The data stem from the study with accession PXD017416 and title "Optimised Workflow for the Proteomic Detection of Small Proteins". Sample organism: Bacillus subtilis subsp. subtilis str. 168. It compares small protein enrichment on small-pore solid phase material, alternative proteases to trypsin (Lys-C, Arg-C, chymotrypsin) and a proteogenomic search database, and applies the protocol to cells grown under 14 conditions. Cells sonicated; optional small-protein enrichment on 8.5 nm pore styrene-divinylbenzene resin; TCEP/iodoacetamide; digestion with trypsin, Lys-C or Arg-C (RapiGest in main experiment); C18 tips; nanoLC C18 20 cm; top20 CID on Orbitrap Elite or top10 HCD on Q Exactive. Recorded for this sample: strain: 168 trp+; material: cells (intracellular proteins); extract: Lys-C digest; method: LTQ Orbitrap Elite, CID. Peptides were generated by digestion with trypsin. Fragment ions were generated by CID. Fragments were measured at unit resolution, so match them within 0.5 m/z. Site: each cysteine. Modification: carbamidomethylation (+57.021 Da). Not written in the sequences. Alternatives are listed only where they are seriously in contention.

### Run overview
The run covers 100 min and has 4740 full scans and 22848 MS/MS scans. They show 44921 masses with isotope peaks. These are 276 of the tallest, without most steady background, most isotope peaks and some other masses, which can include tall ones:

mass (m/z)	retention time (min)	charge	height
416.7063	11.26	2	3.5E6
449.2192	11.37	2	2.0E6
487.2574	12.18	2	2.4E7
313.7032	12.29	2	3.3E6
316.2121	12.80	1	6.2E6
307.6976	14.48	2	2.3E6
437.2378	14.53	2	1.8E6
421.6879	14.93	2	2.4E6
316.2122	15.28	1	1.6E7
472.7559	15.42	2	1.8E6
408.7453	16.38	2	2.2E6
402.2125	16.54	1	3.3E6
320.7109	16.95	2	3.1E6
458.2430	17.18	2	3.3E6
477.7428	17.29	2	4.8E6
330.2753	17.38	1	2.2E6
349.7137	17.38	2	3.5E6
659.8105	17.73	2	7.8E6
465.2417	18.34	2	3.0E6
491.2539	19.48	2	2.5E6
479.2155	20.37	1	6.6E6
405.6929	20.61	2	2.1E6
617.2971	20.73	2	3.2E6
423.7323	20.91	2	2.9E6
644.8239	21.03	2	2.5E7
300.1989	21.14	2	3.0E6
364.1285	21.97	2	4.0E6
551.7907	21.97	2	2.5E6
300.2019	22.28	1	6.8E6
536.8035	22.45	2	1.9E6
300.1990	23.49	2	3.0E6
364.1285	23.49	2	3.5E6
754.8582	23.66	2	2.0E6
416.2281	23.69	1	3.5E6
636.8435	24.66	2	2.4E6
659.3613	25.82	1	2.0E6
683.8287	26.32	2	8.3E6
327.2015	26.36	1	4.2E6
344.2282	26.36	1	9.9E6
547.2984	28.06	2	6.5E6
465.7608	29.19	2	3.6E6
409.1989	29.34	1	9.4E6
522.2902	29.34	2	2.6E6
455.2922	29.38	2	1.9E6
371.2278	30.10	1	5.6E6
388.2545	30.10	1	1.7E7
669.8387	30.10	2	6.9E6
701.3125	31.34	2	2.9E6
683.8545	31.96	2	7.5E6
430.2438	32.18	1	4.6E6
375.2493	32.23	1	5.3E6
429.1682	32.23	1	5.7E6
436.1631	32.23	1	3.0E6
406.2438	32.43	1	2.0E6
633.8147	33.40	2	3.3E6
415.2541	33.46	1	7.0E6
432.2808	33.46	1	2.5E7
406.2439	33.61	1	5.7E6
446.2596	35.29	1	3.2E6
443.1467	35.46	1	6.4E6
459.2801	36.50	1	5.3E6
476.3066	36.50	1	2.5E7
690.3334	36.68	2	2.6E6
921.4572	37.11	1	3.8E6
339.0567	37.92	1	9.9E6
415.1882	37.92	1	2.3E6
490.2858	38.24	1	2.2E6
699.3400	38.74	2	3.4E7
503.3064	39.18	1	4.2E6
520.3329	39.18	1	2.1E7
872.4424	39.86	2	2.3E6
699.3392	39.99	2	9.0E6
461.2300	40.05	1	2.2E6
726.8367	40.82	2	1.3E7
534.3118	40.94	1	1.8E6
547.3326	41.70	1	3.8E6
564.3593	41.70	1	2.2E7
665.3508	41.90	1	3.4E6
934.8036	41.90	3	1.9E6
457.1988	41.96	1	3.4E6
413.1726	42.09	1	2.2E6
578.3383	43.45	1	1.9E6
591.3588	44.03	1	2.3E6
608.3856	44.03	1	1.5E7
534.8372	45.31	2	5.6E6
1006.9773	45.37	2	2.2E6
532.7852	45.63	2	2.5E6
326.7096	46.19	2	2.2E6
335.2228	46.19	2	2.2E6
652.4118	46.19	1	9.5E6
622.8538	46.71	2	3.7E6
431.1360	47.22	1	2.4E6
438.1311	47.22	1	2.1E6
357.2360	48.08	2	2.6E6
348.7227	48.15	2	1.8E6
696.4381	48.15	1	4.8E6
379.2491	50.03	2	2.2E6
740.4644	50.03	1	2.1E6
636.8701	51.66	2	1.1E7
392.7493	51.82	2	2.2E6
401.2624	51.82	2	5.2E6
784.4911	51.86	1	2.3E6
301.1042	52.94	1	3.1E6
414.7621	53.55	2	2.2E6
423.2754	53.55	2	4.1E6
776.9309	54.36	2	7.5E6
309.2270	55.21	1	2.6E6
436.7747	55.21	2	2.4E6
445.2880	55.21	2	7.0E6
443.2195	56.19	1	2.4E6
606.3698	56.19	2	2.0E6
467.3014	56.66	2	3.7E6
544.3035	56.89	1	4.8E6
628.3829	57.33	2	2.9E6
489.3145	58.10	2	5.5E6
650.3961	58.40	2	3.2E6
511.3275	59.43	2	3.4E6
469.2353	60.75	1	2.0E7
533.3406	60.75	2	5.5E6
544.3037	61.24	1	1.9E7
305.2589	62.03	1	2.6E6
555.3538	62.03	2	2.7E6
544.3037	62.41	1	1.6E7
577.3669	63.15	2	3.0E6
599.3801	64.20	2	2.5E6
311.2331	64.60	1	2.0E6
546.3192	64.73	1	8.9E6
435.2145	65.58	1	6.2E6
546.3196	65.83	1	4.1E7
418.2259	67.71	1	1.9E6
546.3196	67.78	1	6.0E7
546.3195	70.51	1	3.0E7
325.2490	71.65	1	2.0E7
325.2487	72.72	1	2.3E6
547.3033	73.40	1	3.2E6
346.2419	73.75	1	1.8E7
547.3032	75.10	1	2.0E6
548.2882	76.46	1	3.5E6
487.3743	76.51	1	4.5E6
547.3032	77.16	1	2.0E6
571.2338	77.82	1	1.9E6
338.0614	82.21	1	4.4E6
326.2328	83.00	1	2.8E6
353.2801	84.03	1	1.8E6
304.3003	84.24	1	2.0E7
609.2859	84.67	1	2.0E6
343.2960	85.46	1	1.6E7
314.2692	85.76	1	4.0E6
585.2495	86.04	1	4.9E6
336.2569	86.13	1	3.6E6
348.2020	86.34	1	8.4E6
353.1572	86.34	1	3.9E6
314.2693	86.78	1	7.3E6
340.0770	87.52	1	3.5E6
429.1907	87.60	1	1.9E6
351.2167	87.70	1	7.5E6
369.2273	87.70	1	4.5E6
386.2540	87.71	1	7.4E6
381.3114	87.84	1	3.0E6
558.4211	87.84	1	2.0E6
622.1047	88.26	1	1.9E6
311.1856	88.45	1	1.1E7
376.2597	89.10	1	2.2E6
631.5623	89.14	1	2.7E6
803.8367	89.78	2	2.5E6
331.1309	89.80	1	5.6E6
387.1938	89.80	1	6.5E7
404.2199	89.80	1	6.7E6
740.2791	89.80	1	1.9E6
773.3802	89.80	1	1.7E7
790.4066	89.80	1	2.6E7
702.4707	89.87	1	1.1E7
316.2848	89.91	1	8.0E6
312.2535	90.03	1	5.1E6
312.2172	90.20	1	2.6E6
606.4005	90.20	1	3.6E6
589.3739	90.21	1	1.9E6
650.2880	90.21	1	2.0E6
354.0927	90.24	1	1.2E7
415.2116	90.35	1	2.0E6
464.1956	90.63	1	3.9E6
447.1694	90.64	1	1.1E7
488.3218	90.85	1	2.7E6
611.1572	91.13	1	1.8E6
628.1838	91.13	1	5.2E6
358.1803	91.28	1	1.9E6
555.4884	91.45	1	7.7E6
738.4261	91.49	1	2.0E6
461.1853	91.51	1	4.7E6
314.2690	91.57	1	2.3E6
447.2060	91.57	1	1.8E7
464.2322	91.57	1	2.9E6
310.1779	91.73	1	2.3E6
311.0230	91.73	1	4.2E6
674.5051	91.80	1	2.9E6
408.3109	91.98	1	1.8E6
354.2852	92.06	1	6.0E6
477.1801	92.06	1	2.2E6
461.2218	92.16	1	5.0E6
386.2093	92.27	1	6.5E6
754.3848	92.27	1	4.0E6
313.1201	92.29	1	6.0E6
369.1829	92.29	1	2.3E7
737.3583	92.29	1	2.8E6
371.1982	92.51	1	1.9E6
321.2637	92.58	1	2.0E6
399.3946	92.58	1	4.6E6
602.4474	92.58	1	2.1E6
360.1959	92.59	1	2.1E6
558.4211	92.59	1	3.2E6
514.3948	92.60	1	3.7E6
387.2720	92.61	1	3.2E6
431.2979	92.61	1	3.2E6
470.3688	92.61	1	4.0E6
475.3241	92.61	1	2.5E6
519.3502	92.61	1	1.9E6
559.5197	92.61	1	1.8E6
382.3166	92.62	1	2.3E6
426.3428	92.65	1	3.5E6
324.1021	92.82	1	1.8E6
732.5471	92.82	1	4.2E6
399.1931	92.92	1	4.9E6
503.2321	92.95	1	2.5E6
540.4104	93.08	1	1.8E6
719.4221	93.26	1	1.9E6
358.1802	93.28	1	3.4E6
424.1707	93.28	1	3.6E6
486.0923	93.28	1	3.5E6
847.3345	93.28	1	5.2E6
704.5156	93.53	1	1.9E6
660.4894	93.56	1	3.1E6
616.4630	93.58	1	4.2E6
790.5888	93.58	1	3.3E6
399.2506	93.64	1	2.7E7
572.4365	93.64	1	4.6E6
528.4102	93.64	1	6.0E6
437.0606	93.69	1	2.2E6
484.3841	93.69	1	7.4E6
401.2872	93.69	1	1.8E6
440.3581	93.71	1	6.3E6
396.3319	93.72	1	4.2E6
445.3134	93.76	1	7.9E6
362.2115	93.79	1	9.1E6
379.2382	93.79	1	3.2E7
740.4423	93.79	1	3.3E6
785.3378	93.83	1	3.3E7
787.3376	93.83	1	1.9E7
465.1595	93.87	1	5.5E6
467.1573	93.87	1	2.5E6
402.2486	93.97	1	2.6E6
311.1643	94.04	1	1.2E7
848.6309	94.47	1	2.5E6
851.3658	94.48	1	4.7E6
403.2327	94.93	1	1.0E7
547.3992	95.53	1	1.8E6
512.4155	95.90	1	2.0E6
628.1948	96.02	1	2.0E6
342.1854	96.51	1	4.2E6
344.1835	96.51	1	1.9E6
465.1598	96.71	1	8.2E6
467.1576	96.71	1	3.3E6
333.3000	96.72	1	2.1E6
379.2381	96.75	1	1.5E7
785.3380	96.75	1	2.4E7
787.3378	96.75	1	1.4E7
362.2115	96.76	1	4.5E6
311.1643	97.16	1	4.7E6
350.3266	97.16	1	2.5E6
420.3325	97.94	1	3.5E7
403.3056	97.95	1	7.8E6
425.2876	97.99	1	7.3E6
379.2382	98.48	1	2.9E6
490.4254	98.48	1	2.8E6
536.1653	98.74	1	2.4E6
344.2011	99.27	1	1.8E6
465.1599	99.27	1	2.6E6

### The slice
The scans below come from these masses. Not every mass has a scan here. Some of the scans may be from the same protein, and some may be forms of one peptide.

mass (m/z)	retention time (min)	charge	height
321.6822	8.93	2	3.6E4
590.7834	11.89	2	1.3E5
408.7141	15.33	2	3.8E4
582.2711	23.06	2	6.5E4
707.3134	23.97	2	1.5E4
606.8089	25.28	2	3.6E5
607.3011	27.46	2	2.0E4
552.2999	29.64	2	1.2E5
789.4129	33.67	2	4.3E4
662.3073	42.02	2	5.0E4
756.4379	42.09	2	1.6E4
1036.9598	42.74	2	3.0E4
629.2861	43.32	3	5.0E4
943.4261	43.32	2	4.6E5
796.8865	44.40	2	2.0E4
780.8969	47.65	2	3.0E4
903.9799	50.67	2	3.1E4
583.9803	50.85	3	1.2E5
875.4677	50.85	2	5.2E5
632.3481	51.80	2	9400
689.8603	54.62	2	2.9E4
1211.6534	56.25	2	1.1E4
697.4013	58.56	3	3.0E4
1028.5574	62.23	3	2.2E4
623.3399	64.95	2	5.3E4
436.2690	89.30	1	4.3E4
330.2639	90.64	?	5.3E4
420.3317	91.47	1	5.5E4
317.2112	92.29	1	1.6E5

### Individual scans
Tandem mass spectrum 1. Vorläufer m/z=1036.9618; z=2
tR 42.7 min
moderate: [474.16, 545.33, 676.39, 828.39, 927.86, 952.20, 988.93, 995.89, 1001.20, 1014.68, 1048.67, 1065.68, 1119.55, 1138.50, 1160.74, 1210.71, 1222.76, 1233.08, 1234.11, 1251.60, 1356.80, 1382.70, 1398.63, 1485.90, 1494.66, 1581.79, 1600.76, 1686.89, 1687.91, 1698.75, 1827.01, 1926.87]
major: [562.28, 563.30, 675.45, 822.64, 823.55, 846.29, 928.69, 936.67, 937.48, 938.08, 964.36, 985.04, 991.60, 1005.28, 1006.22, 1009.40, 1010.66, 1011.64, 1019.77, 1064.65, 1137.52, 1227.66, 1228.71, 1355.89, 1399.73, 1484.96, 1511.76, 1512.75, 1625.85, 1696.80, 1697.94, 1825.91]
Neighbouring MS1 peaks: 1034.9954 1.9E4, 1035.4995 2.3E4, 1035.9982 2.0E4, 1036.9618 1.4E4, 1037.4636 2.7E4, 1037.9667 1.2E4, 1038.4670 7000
Assignments: 562.28 y5, 675.45 y6, 822.64 y7, 936.67 y8, 1064.65 y9, 1227.66 y10, 1355.89 y11, 1484.96 y12, 1686.89 y14, 474.16 b4, 846.29 b7, 1009.40 b8, 1137.52 b9, 1251.60 b10, 1398.63 b11, 1511.76 b12, 1625.85 b13, 1696.80 b14, 1825.91 b15, 1926.87 b16, 545.33 y5-NH3, 1210.71 y10-NH3, 1581.79 y13-H2O, 828.39 b7-H2O, 991.60 b8-H2O, 1119.55 b9-H2O, 1494.66 b12-NH3, 563.30 y5 isotope, 676.39 y6 isotope, 823.55 y7 isotope, 937.48 y8 isotope, 1065.68 y9 isotope, 1138.50 b9 isotope, 1228.71 y10 isotope, 1356.80 y11 isotope, 1485.90 y12 isotope, 1512.75 b12 isotope, 1687.91 y14 isotope, 1697.94 b14 isotope, 1827.01 b15 isotope
Peptide candidates:
1. AEWSDEQYQNFINAETK 99%
Protein: 5-methyltetrahydropteroyltriglutamate--homocysteine methyltransferase (metE, P80877)

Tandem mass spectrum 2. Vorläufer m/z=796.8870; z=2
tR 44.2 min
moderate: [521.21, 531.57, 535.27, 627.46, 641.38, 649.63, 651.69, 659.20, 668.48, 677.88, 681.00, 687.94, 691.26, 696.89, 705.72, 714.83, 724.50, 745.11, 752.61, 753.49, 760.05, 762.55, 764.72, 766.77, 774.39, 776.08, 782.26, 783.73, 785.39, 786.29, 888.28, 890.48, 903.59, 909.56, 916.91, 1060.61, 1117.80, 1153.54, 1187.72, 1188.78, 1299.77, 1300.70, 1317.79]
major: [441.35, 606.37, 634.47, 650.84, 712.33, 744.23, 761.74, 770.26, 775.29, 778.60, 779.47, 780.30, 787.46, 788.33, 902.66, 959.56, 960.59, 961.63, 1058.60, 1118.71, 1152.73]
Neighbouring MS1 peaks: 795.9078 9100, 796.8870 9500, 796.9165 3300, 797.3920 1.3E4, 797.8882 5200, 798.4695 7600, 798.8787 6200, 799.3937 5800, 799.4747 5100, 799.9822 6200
Assignments: 441.35 y3, 668.48 y5, 902.66 y7, 959.56 y8, 1058.60 y9, 1187.72 y10, 659.20 y11 2+, 535.27 b4, 634.47 b5, 778.60 b7, 1152.73 b10, 1299.77 b11, 606.37 a5, 788.33 precursor-H2O 2+, 960.59 y8 isotope, 1153.54 b10 isotope
Peptide candidates:
1. YIEEVGSM(+15.99)NIFFK 99%
Protein: Branched-chain-amino-acid aminotransferase 2 (ilvK, P39576)

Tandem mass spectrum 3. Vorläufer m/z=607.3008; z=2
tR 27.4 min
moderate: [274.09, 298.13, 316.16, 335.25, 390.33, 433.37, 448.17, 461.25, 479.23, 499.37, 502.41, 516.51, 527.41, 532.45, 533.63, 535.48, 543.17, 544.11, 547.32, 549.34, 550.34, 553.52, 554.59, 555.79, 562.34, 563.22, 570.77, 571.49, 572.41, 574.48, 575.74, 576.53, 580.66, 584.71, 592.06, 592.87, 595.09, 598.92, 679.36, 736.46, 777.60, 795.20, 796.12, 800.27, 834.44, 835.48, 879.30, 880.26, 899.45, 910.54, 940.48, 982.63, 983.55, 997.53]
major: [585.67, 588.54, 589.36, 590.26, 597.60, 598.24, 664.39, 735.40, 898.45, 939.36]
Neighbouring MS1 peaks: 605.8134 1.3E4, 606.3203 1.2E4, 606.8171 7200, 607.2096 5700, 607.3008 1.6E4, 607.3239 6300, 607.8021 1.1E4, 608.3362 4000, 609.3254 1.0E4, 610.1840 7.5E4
Assignments: 335.25 y3, 448.17 y4, 535.48 y5, 664.39 y6, 735.40 y7, 898.45 y8, 997.53 y9, 499.37 y9 2+, 316.16 b3, 479.23 b4, 550.34 b5, 679.36 b6, 879.30 b8, 298.13 b3-H2O, 461.25 b4-H2O, 598.24 precursor-H2O 2+, 736.46 y7 isotope, 899.45 y8 isotope
Peptide candidates:
1. DTVYAQ(+0.98)SLTSK 99%
Protein: 5-methyltetrahydropteroyltriglutamate--homocysteine methyltransferase (metE, P80877)

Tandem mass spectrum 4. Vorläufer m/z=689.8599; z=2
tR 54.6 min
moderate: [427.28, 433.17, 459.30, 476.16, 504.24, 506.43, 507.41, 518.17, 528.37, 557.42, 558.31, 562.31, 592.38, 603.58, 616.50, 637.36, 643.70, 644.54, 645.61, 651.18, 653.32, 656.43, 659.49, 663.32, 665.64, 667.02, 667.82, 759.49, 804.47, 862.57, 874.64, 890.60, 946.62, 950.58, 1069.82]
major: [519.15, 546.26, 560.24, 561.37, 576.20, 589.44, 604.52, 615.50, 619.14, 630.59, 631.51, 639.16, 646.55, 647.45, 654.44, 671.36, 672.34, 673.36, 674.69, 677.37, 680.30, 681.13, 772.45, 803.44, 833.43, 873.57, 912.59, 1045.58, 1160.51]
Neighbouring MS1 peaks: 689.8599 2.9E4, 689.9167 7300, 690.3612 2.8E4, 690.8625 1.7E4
Assignments: 433.17 y4, 546.26 y5, 803.44 y8, 890.60 y9, 576.20 b5, 833.43 b8, 946.62 b9, 1045.58 b10, 1160.51 b11, 528.37 y5-H2O, 558.31 b5-H2O, 804.47 y8 isotope
Peptide candidates:
1. VEIFSAGEIVDVT 99%
Protein: Large ribosomal subunit protein uL3 (rplC, P42920)

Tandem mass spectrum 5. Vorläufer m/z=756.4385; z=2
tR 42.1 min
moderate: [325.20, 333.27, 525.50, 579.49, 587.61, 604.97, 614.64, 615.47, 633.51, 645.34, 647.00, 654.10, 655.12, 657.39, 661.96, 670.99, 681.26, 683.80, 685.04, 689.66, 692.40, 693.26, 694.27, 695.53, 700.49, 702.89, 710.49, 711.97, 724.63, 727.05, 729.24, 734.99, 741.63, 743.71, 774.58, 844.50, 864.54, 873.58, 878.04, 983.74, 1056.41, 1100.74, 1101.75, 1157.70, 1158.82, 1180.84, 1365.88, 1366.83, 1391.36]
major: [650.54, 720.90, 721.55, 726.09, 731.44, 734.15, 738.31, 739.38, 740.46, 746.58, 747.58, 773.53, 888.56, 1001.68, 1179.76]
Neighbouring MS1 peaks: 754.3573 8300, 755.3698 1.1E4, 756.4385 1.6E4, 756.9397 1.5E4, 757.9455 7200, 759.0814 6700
Assignments: 333.27 y2, 773.53 y6, 888.56 y7, 1001.68 y8, 1100.74 y9, 1157.70 y10, 579.49 y10 2+, 650.54 y12 2+, 739.38 b8, 1179.76 b12, 1365.88 b13, 721.55 b8-H2O, 747.58 precursor-H2O 2+, 740.46 b8 isotope, 774.58 y6 isotope, 1101.75 y9 isotope, 1158.82 y10 isotope, 1180.84 b12 isotope, 1366.83 b13 isotope
Peptide candidates:
1. VLAAGVIDGRNIWK 99%
Protein: 5-methyltetrahydropteroyltriglutamate--homocysteine methyltransferase (metE, P80877)

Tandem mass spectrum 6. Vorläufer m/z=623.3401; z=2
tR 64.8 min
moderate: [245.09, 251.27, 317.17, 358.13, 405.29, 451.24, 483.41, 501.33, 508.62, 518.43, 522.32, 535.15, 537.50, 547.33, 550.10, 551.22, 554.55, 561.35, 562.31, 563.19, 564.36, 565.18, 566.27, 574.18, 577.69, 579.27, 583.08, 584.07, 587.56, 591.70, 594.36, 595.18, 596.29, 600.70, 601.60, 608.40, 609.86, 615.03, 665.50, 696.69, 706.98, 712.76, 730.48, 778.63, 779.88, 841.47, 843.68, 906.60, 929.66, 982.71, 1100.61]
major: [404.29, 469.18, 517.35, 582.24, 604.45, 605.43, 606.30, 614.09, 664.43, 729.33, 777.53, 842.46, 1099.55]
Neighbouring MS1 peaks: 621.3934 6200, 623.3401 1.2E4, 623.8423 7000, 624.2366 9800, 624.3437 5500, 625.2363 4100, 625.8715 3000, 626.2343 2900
Assignments: 317.17 y3, 404.29 y4, 517.35 y5, 664.43 y6, 777.53 y7, 906.60 y8, 469.18 b4, 582.24 b5, 729.33 b6, 842.46 b7, 1099.55 b10, 451.24 b4-H2O, 564.36 b5-H2O, 614.09 precursor-H2O 2+, 405.29 y4 isotope, 518.43 y5 isotope, 583.08 b5 isotope, 665.50 y6 isotope, 730.48 b6 isotope, 778.63 y7 isotope, 1100.61 b10 isotope
Peptide candidates:
1. (-17.03)-QIDELFLSAVK 99%
Protein: 5-methyltetrahydropteroyltriglutamate--homocysteine methyltransferase (metE, P80877)

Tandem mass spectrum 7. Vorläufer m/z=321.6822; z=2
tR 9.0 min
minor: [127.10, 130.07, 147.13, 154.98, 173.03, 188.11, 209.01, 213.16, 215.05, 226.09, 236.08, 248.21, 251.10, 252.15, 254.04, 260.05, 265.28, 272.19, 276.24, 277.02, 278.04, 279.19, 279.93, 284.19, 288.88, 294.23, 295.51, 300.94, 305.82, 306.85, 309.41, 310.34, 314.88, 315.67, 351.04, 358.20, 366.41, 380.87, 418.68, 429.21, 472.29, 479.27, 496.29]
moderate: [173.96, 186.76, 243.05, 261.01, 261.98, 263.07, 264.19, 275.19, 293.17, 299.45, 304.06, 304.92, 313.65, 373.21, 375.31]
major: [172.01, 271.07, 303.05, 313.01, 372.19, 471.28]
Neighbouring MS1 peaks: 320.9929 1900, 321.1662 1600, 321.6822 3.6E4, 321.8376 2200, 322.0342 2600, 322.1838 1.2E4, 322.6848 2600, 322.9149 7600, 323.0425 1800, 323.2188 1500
Assignments: 147.13 y1, 275.19 y3, 372.19 y4, 471.28 y5, 172.01 b2, 271.07 b3, 496.29 b6, 130.07 y1-NH3, 154.98 b2-NH3, 313.01 precursor-H2O 2+, 313.65 precursor-NH3 2+, 373.21 y4 isotope, 472.29 y5 isotope
Peptide candidates:
1. GNVPGAK 95%
Protein: Large ribosomal subunit protein uL3 (rplC, P42920)

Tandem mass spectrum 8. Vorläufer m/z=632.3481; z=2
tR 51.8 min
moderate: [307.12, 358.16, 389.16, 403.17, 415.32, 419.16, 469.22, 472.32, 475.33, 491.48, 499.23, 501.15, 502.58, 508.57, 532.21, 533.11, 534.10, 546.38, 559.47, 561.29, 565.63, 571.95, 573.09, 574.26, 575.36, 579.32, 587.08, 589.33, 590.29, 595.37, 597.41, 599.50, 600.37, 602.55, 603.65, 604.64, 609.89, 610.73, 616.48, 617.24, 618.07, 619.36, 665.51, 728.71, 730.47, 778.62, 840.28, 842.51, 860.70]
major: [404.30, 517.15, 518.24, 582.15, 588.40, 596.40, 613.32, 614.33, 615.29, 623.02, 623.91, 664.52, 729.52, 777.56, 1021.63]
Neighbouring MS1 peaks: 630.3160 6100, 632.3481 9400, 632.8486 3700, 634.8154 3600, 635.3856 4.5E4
Relative to scan 6, the neutral mass is about 18.02 Da heavier. The peaks in common include scan 6's y4, y6 and y7. Moved by the same mass: scan 6's b5 to 600.37.
Assignments: 404.30 y4, 664.52 y6, 777.56 y7, 1021.63 y9, 358.16 b3, 600.37 b5, 469.22 b4-H2O, 842.51 b7-H2O, 623.02 precursor-H2O 2+, 665.51 y6 isotope, 778.62 y7 isotope
Peptide candidates:
1. Q(+0.98)IDELFLSAVK 99%
Protein: 5-methyltetrahydropteroyltriglutamate--homocysteine methyltransferase (metE, P80877)

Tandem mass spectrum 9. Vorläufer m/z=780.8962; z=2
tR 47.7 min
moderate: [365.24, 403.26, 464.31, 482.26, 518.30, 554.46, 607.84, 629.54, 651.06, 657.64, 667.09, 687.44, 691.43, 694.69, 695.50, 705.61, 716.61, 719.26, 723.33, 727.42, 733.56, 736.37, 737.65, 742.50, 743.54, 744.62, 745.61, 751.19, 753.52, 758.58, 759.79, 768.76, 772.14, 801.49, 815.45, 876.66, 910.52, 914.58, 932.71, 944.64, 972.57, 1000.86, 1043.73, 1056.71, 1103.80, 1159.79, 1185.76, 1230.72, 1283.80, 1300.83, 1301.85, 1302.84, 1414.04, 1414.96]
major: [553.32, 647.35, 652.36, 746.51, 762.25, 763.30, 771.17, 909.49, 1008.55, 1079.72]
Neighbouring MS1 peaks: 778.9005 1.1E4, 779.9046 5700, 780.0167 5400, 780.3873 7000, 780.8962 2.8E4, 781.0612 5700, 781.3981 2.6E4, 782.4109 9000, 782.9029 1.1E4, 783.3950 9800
Assignments: 403.26 y3, 518.30 y4, 647.35 y5, 746.51 y6, 909.49 y7, 1008.55 y8, 1079.72 y9, 482.26 b5, 553.32 b6, 652.36 b7, 815.45 b8, 914.58 b9, 1043.73 b10, 716.61 y13-H2O 2+, 365.24 b4-H2O, 464.31 b5-H2O, 554.46 b6 isotope, 910.52 y7 isotope
Peptide candidates:
1. (-17.03)-QIGTVAVYVEDQQK 99%
Protein: Uncharacterized protein YetH (yetH, O31535)

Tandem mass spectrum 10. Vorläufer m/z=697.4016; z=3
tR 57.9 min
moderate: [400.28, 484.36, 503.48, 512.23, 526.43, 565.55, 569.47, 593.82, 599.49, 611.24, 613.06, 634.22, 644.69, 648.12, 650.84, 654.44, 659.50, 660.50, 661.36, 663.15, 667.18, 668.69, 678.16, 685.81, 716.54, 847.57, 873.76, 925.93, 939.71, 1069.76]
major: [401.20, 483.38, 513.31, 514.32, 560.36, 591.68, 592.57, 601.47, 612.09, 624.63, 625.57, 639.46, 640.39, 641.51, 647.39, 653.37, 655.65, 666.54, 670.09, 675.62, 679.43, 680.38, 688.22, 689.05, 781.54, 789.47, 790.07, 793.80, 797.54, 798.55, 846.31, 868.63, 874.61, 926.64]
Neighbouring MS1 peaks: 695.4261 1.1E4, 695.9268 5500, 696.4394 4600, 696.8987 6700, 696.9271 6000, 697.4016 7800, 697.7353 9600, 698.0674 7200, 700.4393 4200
Assignments: 797.54 y7, 868.63 y8, 939.71 y9, 591.68 y11 2+, 789.47 y15 2+, 846.31 y16 2+, 400.28 b4, 513.31 b5, 612.09 b12 2+, 647.39 b13 2+, 798.55 y7 isotope
Peptide candidates:
1. NGDLIPVTVIEAAPNVVLQK 50%
Protein: Large ribosomal subunit protein uL3 (rplC, P42920), if the peptide is right

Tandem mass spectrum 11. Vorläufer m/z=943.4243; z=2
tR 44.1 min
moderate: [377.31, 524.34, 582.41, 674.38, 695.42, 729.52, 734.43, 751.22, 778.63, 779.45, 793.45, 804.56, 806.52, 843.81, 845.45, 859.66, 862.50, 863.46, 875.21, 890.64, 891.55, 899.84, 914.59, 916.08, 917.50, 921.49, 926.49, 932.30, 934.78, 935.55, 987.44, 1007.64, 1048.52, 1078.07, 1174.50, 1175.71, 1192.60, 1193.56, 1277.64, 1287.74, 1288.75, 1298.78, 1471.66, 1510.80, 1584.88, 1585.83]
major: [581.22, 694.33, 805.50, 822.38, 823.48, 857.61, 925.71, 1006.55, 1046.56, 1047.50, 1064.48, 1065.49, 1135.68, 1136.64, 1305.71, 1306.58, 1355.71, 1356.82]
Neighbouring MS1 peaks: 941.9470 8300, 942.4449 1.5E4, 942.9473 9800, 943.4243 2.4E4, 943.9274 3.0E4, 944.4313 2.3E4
Assignments: 377.31 y3, 524.34 y4, 581.22 y5, 694.33 y6, 822.38 y7, 935.55 y8, 1006.55 y9, 1135.68 y10, 1298.78 y11, 1355.71 y12, 1584.88 y14, 857.61 y15 2+, 751.22 b7, 1064.48 b10, 1192.60 b11, 1305.71 b12, 917.50 y8-H2O, 1046.56 b10-H2O, 1174.50 b11-H2O, 1287.74 b12-H2O, 1277.64 a12, 934.78 precursor-H2O 2+, 582.41 y5 isotope, 695.42 y6 isotope, 823.48 y7 isotope, 1007.64 y9 isotope, 1065.49 b10 isotope, 1136.64 y10 isotope, 1193.56 b11 isotope, 1288.75 b12-H2O isotope, 1306.58 b12 isotope, 1356.82 y12 isotope, 1585.83 y14 isotope
Peptide candidates:
1. TAENDGYEAIQLGFDDK 99%
Protein: Large ribosomal subunit protein uL3 (rplC, P42920)

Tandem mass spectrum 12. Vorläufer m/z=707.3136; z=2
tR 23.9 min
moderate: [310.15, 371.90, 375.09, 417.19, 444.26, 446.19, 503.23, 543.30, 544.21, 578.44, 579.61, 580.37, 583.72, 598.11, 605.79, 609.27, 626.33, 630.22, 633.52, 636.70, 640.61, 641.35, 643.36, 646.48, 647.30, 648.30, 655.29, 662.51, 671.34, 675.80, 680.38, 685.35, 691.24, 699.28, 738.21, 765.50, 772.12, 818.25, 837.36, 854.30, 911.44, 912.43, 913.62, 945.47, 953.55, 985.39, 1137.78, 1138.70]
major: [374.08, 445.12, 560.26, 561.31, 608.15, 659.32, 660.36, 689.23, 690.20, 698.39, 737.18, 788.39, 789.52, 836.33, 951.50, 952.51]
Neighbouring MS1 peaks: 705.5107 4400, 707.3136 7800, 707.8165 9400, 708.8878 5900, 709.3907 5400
Assignments: 503.23 y4, 560.26 y5, 659.32 y6, 788.39 y7, 951.50 y8, 626.33 b5, 854.30 b7, 911.44 b8, 543.30 y5-NH3, 641.35 y6-H2O, 374.08 b3-H2O, 445.12 b4-H2O, 608.15 b5-H2O, 737.18 b6-H2O, 836.33 b7-H2O, 598.11 a5, 698.39 precursor-H2O 2+, 375.09 b3-H2O isotope, 446.19 b4-H2O isotope, 561.31 y5 isotope, 609.27 b5-H2O isotope, 660.36 y6 isotope, 738.21 b6-H2O isotope, 789.52 y7 isotope, 837.36 b7-H2O isotope, 952.51 y8 isotope
Peptide candidates:
1. EM(+15.99)DAYEVGQEVK 99%
Protein: Large ribosomal subunit protein uL3 (rplC, P42920)

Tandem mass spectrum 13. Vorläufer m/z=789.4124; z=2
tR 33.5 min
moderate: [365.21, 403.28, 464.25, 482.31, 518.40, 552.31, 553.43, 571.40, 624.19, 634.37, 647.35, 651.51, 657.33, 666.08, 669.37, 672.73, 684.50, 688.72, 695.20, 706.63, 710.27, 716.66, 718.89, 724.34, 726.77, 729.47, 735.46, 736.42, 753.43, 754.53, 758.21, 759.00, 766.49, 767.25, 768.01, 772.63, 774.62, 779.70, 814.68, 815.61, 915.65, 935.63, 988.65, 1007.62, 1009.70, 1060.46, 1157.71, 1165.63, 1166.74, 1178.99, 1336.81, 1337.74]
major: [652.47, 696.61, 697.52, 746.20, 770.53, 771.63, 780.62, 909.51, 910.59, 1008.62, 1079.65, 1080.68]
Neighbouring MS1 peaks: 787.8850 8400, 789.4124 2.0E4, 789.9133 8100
Relative to scan 9, the neutral mass is about 17.03 Da heavier. Recurring here: scan 9's y3, y4, y5, y7, y8 and y9. Shifted by that mass: scan 9's b7 to 669.37.
Assignments: 403.28 y3, 518.40 y4, 647.35 y5, 909.51 y7, 1008.62 y8, 1079.65 y9, 1336.81 y12, 669.37 b7, 729.47 y6-NH3, 482.31 b5-NH3, 552.31 b6-H2O, 553.43 b6-NH3, 651.51 b7-H2O, 652.47 b7-NH3, 814.68 b8-H2O, 815.61 b8-NH3, 1157.71 b11-H2O, 780.62 precursor-H2O 2+, 910.59 y7 isotope, 1009.70 y8 isotope, 1080.68 y9 isotope, 1337.74 y12 isotope
Peptide candidates:
1. QIGTVAVYVEDQQK 99%
Protein: Uncharacterized protein YetH (yetH, O31535)

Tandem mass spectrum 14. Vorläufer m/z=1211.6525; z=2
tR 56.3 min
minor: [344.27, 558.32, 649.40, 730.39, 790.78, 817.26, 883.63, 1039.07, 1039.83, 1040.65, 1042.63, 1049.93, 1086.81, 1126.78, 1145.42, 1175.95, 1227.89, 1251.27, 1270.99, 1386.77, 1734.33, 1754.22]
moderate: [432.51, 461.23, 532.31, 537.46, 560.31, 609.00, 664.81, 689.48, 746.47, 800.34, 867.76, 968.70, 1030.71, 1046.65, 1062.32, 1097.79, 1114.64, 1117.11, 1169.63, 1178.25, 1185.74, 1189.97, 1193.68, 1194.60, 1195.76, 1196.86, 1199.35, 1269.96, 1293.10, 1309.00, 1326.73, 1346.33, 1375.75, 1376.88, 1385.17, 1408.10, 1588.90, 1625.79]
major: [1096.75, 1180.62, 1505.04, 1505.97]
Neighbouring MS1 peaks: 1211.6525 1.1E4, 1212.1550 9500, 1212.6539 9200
Assignments: 432.51 y4, 1039.83 y9, 1096.75 y10, 1195.76 y11, 1309.00 y12, 1408.10 y13, 1505.04 y14, 817.26 y15 2+, 1734.33 y16, 867.76 y16 2+, 461.23 b4, 560.31 b5, 689.48 b6, 1114.64 b10, 1227.89 b11, 1326.73 b12, 532.31 a5, 1086.81 a10, 1196.86 y11 isotope, 1505.97 y14 isotope
Peptide candidates:
1. (-17.03)-QEYGVETKPVIVGPYTFVTLAK 99%
Protein: 5-methyltetrahydropteroyltriglutamate--homocysteine methyltransferase (metE, P80877)

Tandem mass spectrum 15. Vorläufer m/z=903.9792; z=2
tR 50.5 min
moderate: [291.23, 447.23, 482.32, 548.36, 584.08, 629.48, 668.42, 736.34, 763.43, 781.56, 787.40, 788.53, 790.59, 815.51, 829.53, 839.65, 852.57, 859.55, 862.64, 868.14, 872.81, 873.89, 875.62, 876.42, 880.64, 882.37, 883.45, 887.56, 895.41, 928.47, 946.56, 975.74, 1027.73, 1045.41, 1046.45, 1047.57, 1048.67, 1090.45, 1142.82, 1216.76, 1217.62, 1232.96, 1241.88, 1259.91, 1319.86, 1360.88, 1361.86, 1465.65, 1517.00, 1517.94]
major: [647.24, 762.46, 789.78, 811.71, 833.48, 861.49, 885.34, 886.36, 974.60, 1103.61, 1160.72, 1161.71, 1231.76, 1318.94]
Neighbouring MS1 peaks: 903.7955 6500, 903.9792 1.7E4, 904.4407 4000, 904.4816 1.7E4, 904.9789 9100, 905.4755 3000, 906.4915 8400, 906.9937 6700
Assignments: nothing assigned
Peptide candidates: no reliable match

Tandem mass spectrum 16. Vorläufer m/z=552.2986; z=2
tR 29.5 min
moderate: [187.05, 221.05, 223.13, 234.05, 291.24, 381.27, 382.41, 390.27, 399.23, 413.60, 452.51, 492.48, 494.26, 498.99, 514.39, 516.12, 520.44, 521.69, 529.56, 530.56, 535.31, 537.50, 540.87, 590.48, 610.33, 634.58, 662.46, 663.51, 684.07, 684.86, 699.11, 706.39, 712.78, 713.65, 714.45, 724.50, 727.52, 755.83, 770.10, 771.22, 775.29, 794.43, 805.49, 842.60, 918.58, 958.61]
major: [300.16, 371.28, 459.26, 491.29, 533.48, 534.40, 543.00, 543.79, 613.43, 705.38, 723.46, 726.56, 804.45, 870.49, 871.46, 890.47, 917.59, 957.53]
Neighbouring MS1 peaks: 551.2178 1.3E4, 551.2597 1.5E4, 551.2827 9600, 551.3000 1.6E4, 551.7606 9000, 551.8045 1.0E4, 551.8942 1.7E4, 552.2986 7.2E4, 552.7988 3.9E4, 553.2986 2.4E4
Assignments: 234.05 y2, 390.27 y4, 491.29 y5, 590.48 y6, 705.38 y7, 804.45 y8, 917.59 y9, 459.26 y9 2+, 187.05 b2, 300.16 b3, 399.23 b4, 514.39 b5, 613.43 b6, 870.49 b9, 957.53 b10, 381.27 b4-H2O, 371.28 a4, 842.60 a9, 543.00 precursor-H2O 2+, 492.48 y5 isotope, 706.39 y7 isotope, 805.49 y8 isotope, 871.46 b9 isotope, 918.58 y9 isotope, 958.61 b10 isotope
Peptide candidates:
1. GEIVDVTGVSK 99%
Protein: Large ribosomal subunit protein uL3 (rplC, P42920)

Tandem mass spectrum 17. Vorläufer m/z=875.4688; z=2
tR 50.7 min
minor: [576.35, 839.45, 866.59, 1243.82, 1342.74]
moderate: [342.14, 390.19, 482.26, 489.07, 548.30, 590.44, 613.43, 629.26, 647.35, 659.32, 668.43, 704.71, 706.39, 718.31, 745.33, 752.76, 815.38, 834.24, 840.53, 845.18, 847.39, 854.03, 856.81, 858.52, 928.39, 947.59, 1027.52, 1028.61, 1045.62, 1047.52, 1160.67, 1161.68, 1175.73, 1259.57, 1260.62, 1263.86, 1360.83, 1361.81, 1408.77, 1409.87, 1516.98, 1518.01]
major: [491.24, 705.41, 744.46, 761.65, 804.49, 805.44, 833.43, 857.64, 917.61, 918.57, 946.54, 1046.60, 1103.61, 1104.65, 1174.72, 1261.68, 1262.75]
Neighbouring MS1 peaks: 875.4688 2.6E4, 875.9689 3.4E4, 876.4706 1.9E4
Against scan 4, this peptide measures about 371.22 Da heavier. Shared peaks include scan 4's b5, b8, b9, b10 and b11. Shifted by that mass: that scan's y4 to 804.49 (y8 here), y5 to 917.61 (y9 here), y8 to 1174.72 (y12 here), y9 to 1261.68 (y13 here).
Assignments: 390.19 y4, 491.24 y5, 590.44 y6, 705.41 y7, 804.49 y8, 917.61 y9, 1046.60 y10, 1103.61 y11, 1174.72 y12, 1261.68 y13, 1408.77 y14, 761.65 y15 2+, 342.14 b3, 576.35 b5, 647.35 b6, 833.43 b8, 946.54 b9, 1045.62 b10, 1160.67 b11, 1259.57 b12, 1360.83 b13, 1243.82 y13-H2O, 629.26 b6-H2O, 815.38 b8-H2O, 1027.52 b10-H2O, 1342.74 b13-H2O, 548.30 a5, 866.59 precursor-H2O 2+, 706.39 y7 isotope, 805.44 y8 isotope, 834.24 b8 isotope, 918.57 y9 isotope, 947.59 b9 isotope, 1047.52 y10 isotope, 1104.65 y11 isotope, 1175.73 y12 isotope, 1260.62 b12 isotope, 1262.75 y13 isotope, 1361.81 b13 isotope, 1409.87 y14 isotope
Peptide candidates:
1. VEIFSAGEIVDVTGVSK 99%
Protein: Large ribosomal subunit protein uL3 (rplC, P42920)

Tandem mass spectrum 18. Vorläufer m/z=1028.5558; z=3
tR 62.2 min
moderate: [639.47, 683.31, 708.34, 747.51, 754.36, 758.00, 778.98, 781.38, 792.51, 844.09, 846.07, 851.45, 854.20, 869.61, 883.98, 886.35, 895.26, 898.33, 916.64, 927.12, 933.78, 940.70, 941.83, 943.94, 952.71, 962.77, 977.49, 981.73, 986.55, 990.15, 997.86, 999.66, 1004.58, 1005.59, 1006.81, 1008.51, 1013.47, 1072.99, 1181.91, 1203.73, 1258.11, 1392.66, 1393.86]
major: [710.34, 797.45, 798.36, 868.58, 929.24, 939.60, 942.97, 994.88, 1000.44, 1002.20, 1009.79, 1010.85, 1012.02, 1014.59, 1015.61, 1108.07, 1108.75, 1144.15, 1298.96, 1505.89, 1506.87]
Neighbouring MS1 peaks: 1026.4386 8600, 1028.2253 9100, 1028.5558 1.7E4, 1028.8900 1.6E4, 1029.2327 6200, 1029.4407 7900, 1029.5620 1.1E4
Assignments: 797.45 y7, 868.58 y8, 939.60 y9, 1181.91 y11, 846.07 y16 2+, 1392.66 b13, 1505.89 b14, 1108.07 b21 2+, 1298.96 b25 2+, 851.45 b16 2+ or y8-NH3, 798.36 y7 isotope, 869.61 y8 isotope, 940.70 y9 isotope, 1506.87 b14 isotope
Peptide candidates:
1. IGM(+15.99)TQVFAENGDLIPVTVIEAAPNVVLQK selected as M+1 50%
2. IGM(+15.99)TQVFAEN(+0.98)GDLIPVTVIEAAPNVVLQK 5%
Protein: Large ribosomal subunit protein uL3 (rplC, P42920), if the peptide is right

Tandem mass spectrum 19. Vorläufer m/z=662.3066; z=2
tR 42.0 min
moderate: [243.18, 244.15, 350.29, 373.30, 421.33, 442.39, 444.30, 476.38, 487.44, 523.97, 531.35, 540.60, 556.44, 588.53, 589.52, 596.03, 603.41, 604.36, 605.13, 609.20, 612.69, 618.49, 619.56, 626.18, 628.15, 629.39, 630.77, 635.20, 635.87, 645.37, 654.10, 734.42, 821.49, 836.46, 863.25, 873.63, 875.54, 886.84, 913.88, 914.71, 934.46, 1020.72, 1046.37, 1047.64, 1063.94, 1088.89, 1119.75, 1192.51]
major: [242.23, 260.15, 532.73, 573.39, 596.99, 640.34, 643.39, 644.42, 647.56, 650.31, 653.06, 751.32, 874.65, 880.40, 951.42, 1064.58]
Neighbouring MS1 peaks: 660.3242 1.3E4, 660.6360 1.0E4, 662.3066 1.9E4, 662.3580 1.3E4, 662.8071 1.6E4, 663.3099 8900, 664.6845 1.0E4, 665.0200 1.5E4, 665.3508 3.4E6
Relative to scan 11, the neutral mass is about 562.24 Da lighter. Shared peaks include that scan's b7, b10 and b11. Shifted by that mass: scan 11's y7 to 260.15 (y2 here), y8 to 373.30 (y3 here), y9 to 444.30 (y4 here), y10 to 573.39 (y5 here).
Assignments: 260.15 y2, 373.30 y3, 444.30 y4, 573.39 y5, 531.35 b5, 751.32 b7, 880.40 b8, 951.42 b9, 1064.58 b10, 1192.51 b11, 242.23 y2-H2O, 934.46 b9-NH3, 653.06 precursor-H2O 2+
Peptide candidates:
1. TAENDGYEAIQL 99%
Protein: Large ribosomal subunit protein uL3 (rplC, P42920)

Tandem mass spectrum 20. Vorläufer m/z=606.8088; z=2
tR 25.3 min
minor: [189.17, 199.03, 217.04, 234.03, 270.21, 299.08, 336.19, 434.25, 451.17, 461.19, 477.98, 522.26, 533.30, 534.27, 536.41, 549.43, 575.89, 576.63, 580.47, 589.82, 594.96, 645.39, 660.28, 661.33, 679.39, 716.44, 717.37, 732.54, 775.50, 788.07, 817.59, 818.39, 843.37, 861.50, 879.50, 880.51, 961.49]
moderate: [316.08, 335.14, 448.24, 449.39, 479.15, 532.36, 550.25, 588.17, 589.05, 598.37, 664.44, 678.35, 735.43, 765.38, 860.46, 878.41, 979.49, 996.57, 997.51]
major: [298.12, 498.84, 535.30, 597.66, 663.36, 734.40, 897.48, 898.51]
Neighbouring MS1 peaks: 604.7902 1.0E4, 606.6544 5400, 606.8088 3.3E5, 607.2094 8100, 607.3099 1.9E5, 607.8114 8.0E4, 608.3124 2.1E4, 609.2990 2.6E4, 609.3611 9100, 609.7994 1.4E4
Compared with scan 3, this peptide measures about 0.98 Da lighter. Shared peaks include scan 3's b3, b4, b5, y3, y4 and y5.
Assignments: 234.03 y2, 335.14 y3, 448.24 y4, 535.30 y5, 663.36 y6, 734.40 y7, 897.48 y8, 996.57 y9, 498.84 y9 2+, 217.04 b2, 316.08 b3, 479.15 b4, 550.25 b5, 678.35 b6, 765.38 b7, 878.41 b8, 979.49 b9, 645.39 y6-H2O, 716.44 y7-H2O, 717.37 y7-NH3, 880.51 y8-NH3, 199.03 b2-H2O, 298.12 b3-H2O, 461.19 b4-H2O, 532.36 b5-H2O, 660.28 b6-H2O, 860.46 b8-H2O, 961.49 b9-H2O, 189.17 a2, 451.17 a4, 597.66 precursor-H2O 2+, 533.30 b5-H2O isotope, 536.41 y5 isotope, 664.44 y6 isotope, 679.39 b6 isotope, 735.43 y7 isotope, 898.51 y8 isotope, 997.51 y9 isotope
Peptide candidates:
1. DTVYAQSLTSK 99%
Protein: 5-methyltetrahydropteroyltriglutamate--homocysteine methyltransferase (metE, P80877)

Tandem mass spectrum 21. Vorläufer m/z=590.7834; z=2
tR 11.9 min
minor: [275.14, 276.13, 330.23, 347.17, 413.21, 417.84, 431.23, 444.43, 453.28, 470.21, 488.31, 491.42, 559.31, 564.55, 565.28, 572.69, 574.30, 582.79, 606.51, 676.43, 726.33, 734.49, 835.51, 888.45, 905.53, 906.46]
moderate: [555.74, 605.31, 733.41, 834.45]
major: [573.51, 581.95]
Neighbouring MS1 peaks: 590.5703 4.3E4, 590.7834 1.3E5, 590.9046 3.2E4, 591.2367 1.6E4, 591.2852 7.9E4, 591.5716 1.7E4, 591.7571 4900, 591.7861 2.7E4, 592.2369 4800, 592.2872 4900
Assignments: 491.42 y4, 605.31 y5, 676.43 y6, 733.41 y7, 834.45 y8, 417.84 y8 2+, 905.53 y9, 453.28 y9 2+, 906.46 b9, 330.23 b3-NH3, 431.23 b4-NH3, 559.31 b6-NH3, 581.95 precursor-H2O 2+, 606.51 y5 isotope, 734.49 y7 isotope, 835.51 y8 isotope
Peptide candidates:
1. QFATGANSEQK 99%
Protein: 5-methyltetrahydropteroyltriglutamate--homocysteine methyltransferase (metE, P80877)

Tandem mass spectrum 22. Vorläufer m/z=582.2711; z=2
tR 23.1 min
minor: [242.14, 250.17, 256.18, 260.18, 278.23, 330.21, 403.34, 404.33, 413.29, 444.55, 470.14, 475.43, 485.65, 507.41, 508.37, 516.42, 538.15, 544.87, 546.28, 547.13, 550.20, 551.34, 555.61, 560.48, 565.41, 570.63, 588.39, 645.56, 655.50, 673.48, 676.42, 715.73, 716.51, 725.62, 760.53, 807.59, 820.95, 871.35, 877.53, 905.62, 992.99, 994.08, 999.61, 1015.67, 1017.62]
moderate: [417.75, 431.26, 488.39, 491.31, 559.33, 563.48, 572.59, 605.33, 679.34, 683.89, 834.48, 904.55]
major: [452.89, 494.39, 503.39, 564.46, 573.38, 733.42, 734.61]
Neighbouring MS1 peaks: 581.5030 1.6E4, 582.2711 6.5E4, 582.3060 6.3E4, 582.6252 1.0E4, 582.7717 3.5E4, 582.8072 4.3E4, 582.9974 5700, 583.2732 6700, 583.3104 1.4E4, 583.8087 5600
Compared with scan 21, this peptide measures about 17.02 Da lighter. The peaks in common include scan 21's y4, y5, y6, y7, y8 and y8 2+.
Assignments: 404.33 y3, 491.31 y4, 605.33 y5, 676.42 y6, 733.42 y7, 834.48 y8, 417.75 y8 2+, 330.21 b3, 431.26 b4, 488.39 b5, 559.33 b6, 673.48 b7, 760.53 b8, 1017.62 b10, 588.39 y5-NH3, 242.14 b2-NH3, 413.29 b4-H2O, 871.35 b9-H2O, 573.38 precursor-H2O 2+, 560.48 b6 isotope
Peptide candidates:
1. (-17.03)-QFATGANSEQK 99%
Protein: 5-methyltetrahydropteroyltriglutamate--homocysteine methyltransferase (metE, P80877)

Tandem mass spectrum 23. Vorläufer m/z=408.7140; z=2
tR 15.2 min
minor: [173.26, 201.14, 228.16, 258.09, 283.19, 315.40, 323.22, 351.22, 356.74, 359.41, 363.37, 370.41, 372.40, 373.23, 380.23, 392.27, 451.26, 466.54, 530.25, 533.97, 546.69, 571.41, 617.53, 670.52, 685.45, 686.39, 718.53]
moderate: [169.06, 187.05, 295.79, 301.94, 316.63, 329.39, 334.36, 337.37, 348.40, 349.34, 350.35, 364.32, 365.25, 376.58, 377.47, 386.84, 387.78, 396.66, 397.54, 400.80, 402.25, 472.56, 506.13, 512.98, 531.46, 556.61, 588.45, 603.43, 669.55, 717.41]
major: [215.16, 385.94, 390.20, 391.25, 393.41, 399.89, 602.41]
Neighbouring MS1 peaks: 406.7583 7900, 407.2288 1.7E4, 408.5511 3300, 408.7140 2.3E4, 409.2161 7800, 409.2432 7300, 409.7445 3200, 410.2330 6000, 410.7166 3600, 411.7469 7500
Assignments: 402.25 y3, 531.46 y4, 602.41 y5, 717.41 y6, 215.16 b2, 571.41 b5, 685.45 b6, 228.16 y2-H2O, 187.05 a2, 399.89 precursor-H2O 2+, 603.43 y5 isotope, 718.53 y6 isotope
Peptide candidates:
1. VDAERNL 99%
Protein: Large ribosomal subunit protein uL3 (rplC, P42920)

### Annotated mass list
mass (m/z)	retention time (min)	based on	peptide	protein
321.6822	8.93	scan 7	GNVPGAK	rplC
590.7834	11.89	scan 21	QFATGANSEQK	metE
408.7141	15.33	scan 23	VDAERNL	rplC
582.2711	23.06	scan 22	(-17.03)-QFATGANSEQK	metE
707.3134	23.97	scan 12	EM(+15.99)DAYEVGQEVK	rplC
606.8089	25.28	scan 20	DTVYAQSLTSK	metE
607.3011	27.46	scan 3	DTVYAQ(+0.98)SLTSK	metE
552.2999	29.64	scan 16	GEIVDVTGVSK	rplC
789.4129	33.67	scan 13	QIGTVAVYVEDQQK	yetH
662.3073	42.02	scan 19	TAENDGYEAIQL	rplC
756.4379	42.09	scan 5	VLAAGVIDGRNIWK	metE
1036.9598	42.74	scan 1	AEWSDEQYQNFINAETK	metE
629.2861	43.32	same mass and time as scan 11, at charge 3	TAENDGYEAIQLGFDDK	rplC
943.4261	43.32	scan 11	TAENDGYEAIQLGFDDK	rplC
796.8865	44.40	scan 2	YIEEVGSM(+15.99)NIFFK	ilvK
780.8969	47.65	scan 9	(-17.03)-QIGTVAVYVEDQQK	yetH
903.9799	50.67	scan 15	unknown	-
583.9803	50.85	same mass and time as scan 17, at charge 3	VEIFSAGEIVDVTGVSK	rplC
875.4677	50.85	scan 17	VEIFSAGEIVDVTGVSK	rplC
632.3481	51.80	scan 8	Q(+0.98)IDELFLSAVK	metE
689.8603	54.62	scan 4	VEIFSAGEIVDVT	rplC
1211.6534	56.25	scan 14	(-17.03)-QEYGVETKPVIVGPYTFVTLAK	metE
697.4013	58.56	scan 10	NGDLIPVTVIEAAPNVVLQK (uncertain)	rplC, if the peptide is right
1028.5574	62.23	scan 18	IGM(+15.99)TQVFAENGDLIPVTVIEAAPNVVLQK selected as M+1 (only a guess)	rplC, if the peptide is right
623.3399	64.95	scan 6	(-17.03)-QIDELFLSAVK	metE
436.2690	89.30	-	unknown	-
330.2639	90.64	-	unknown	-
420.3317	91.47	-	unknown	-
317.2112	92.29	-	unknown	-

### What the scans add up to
- Scans 1, 3, 5, 6, 8, 14, 20, 21 and 22: 6 peptides of 5-methyltetrahydropteroyltriglutamate--homocysteine methyltransferase (metE, P80877). These scans cover residues 40-50, 147-168, 283-296, 387-397, 454-470 and 540-550 of its 762 residues.
- Scans 4, 7, 11, 12, 16, 17, 19 and 23: 8 peptides of Large ribosomal subunit protein uL3 (rplC, P42920). These scans cover residues 40-56, 87-115, 179-185 and 190-196 of its 209 residues. Scans 10 and 18 may belong here too.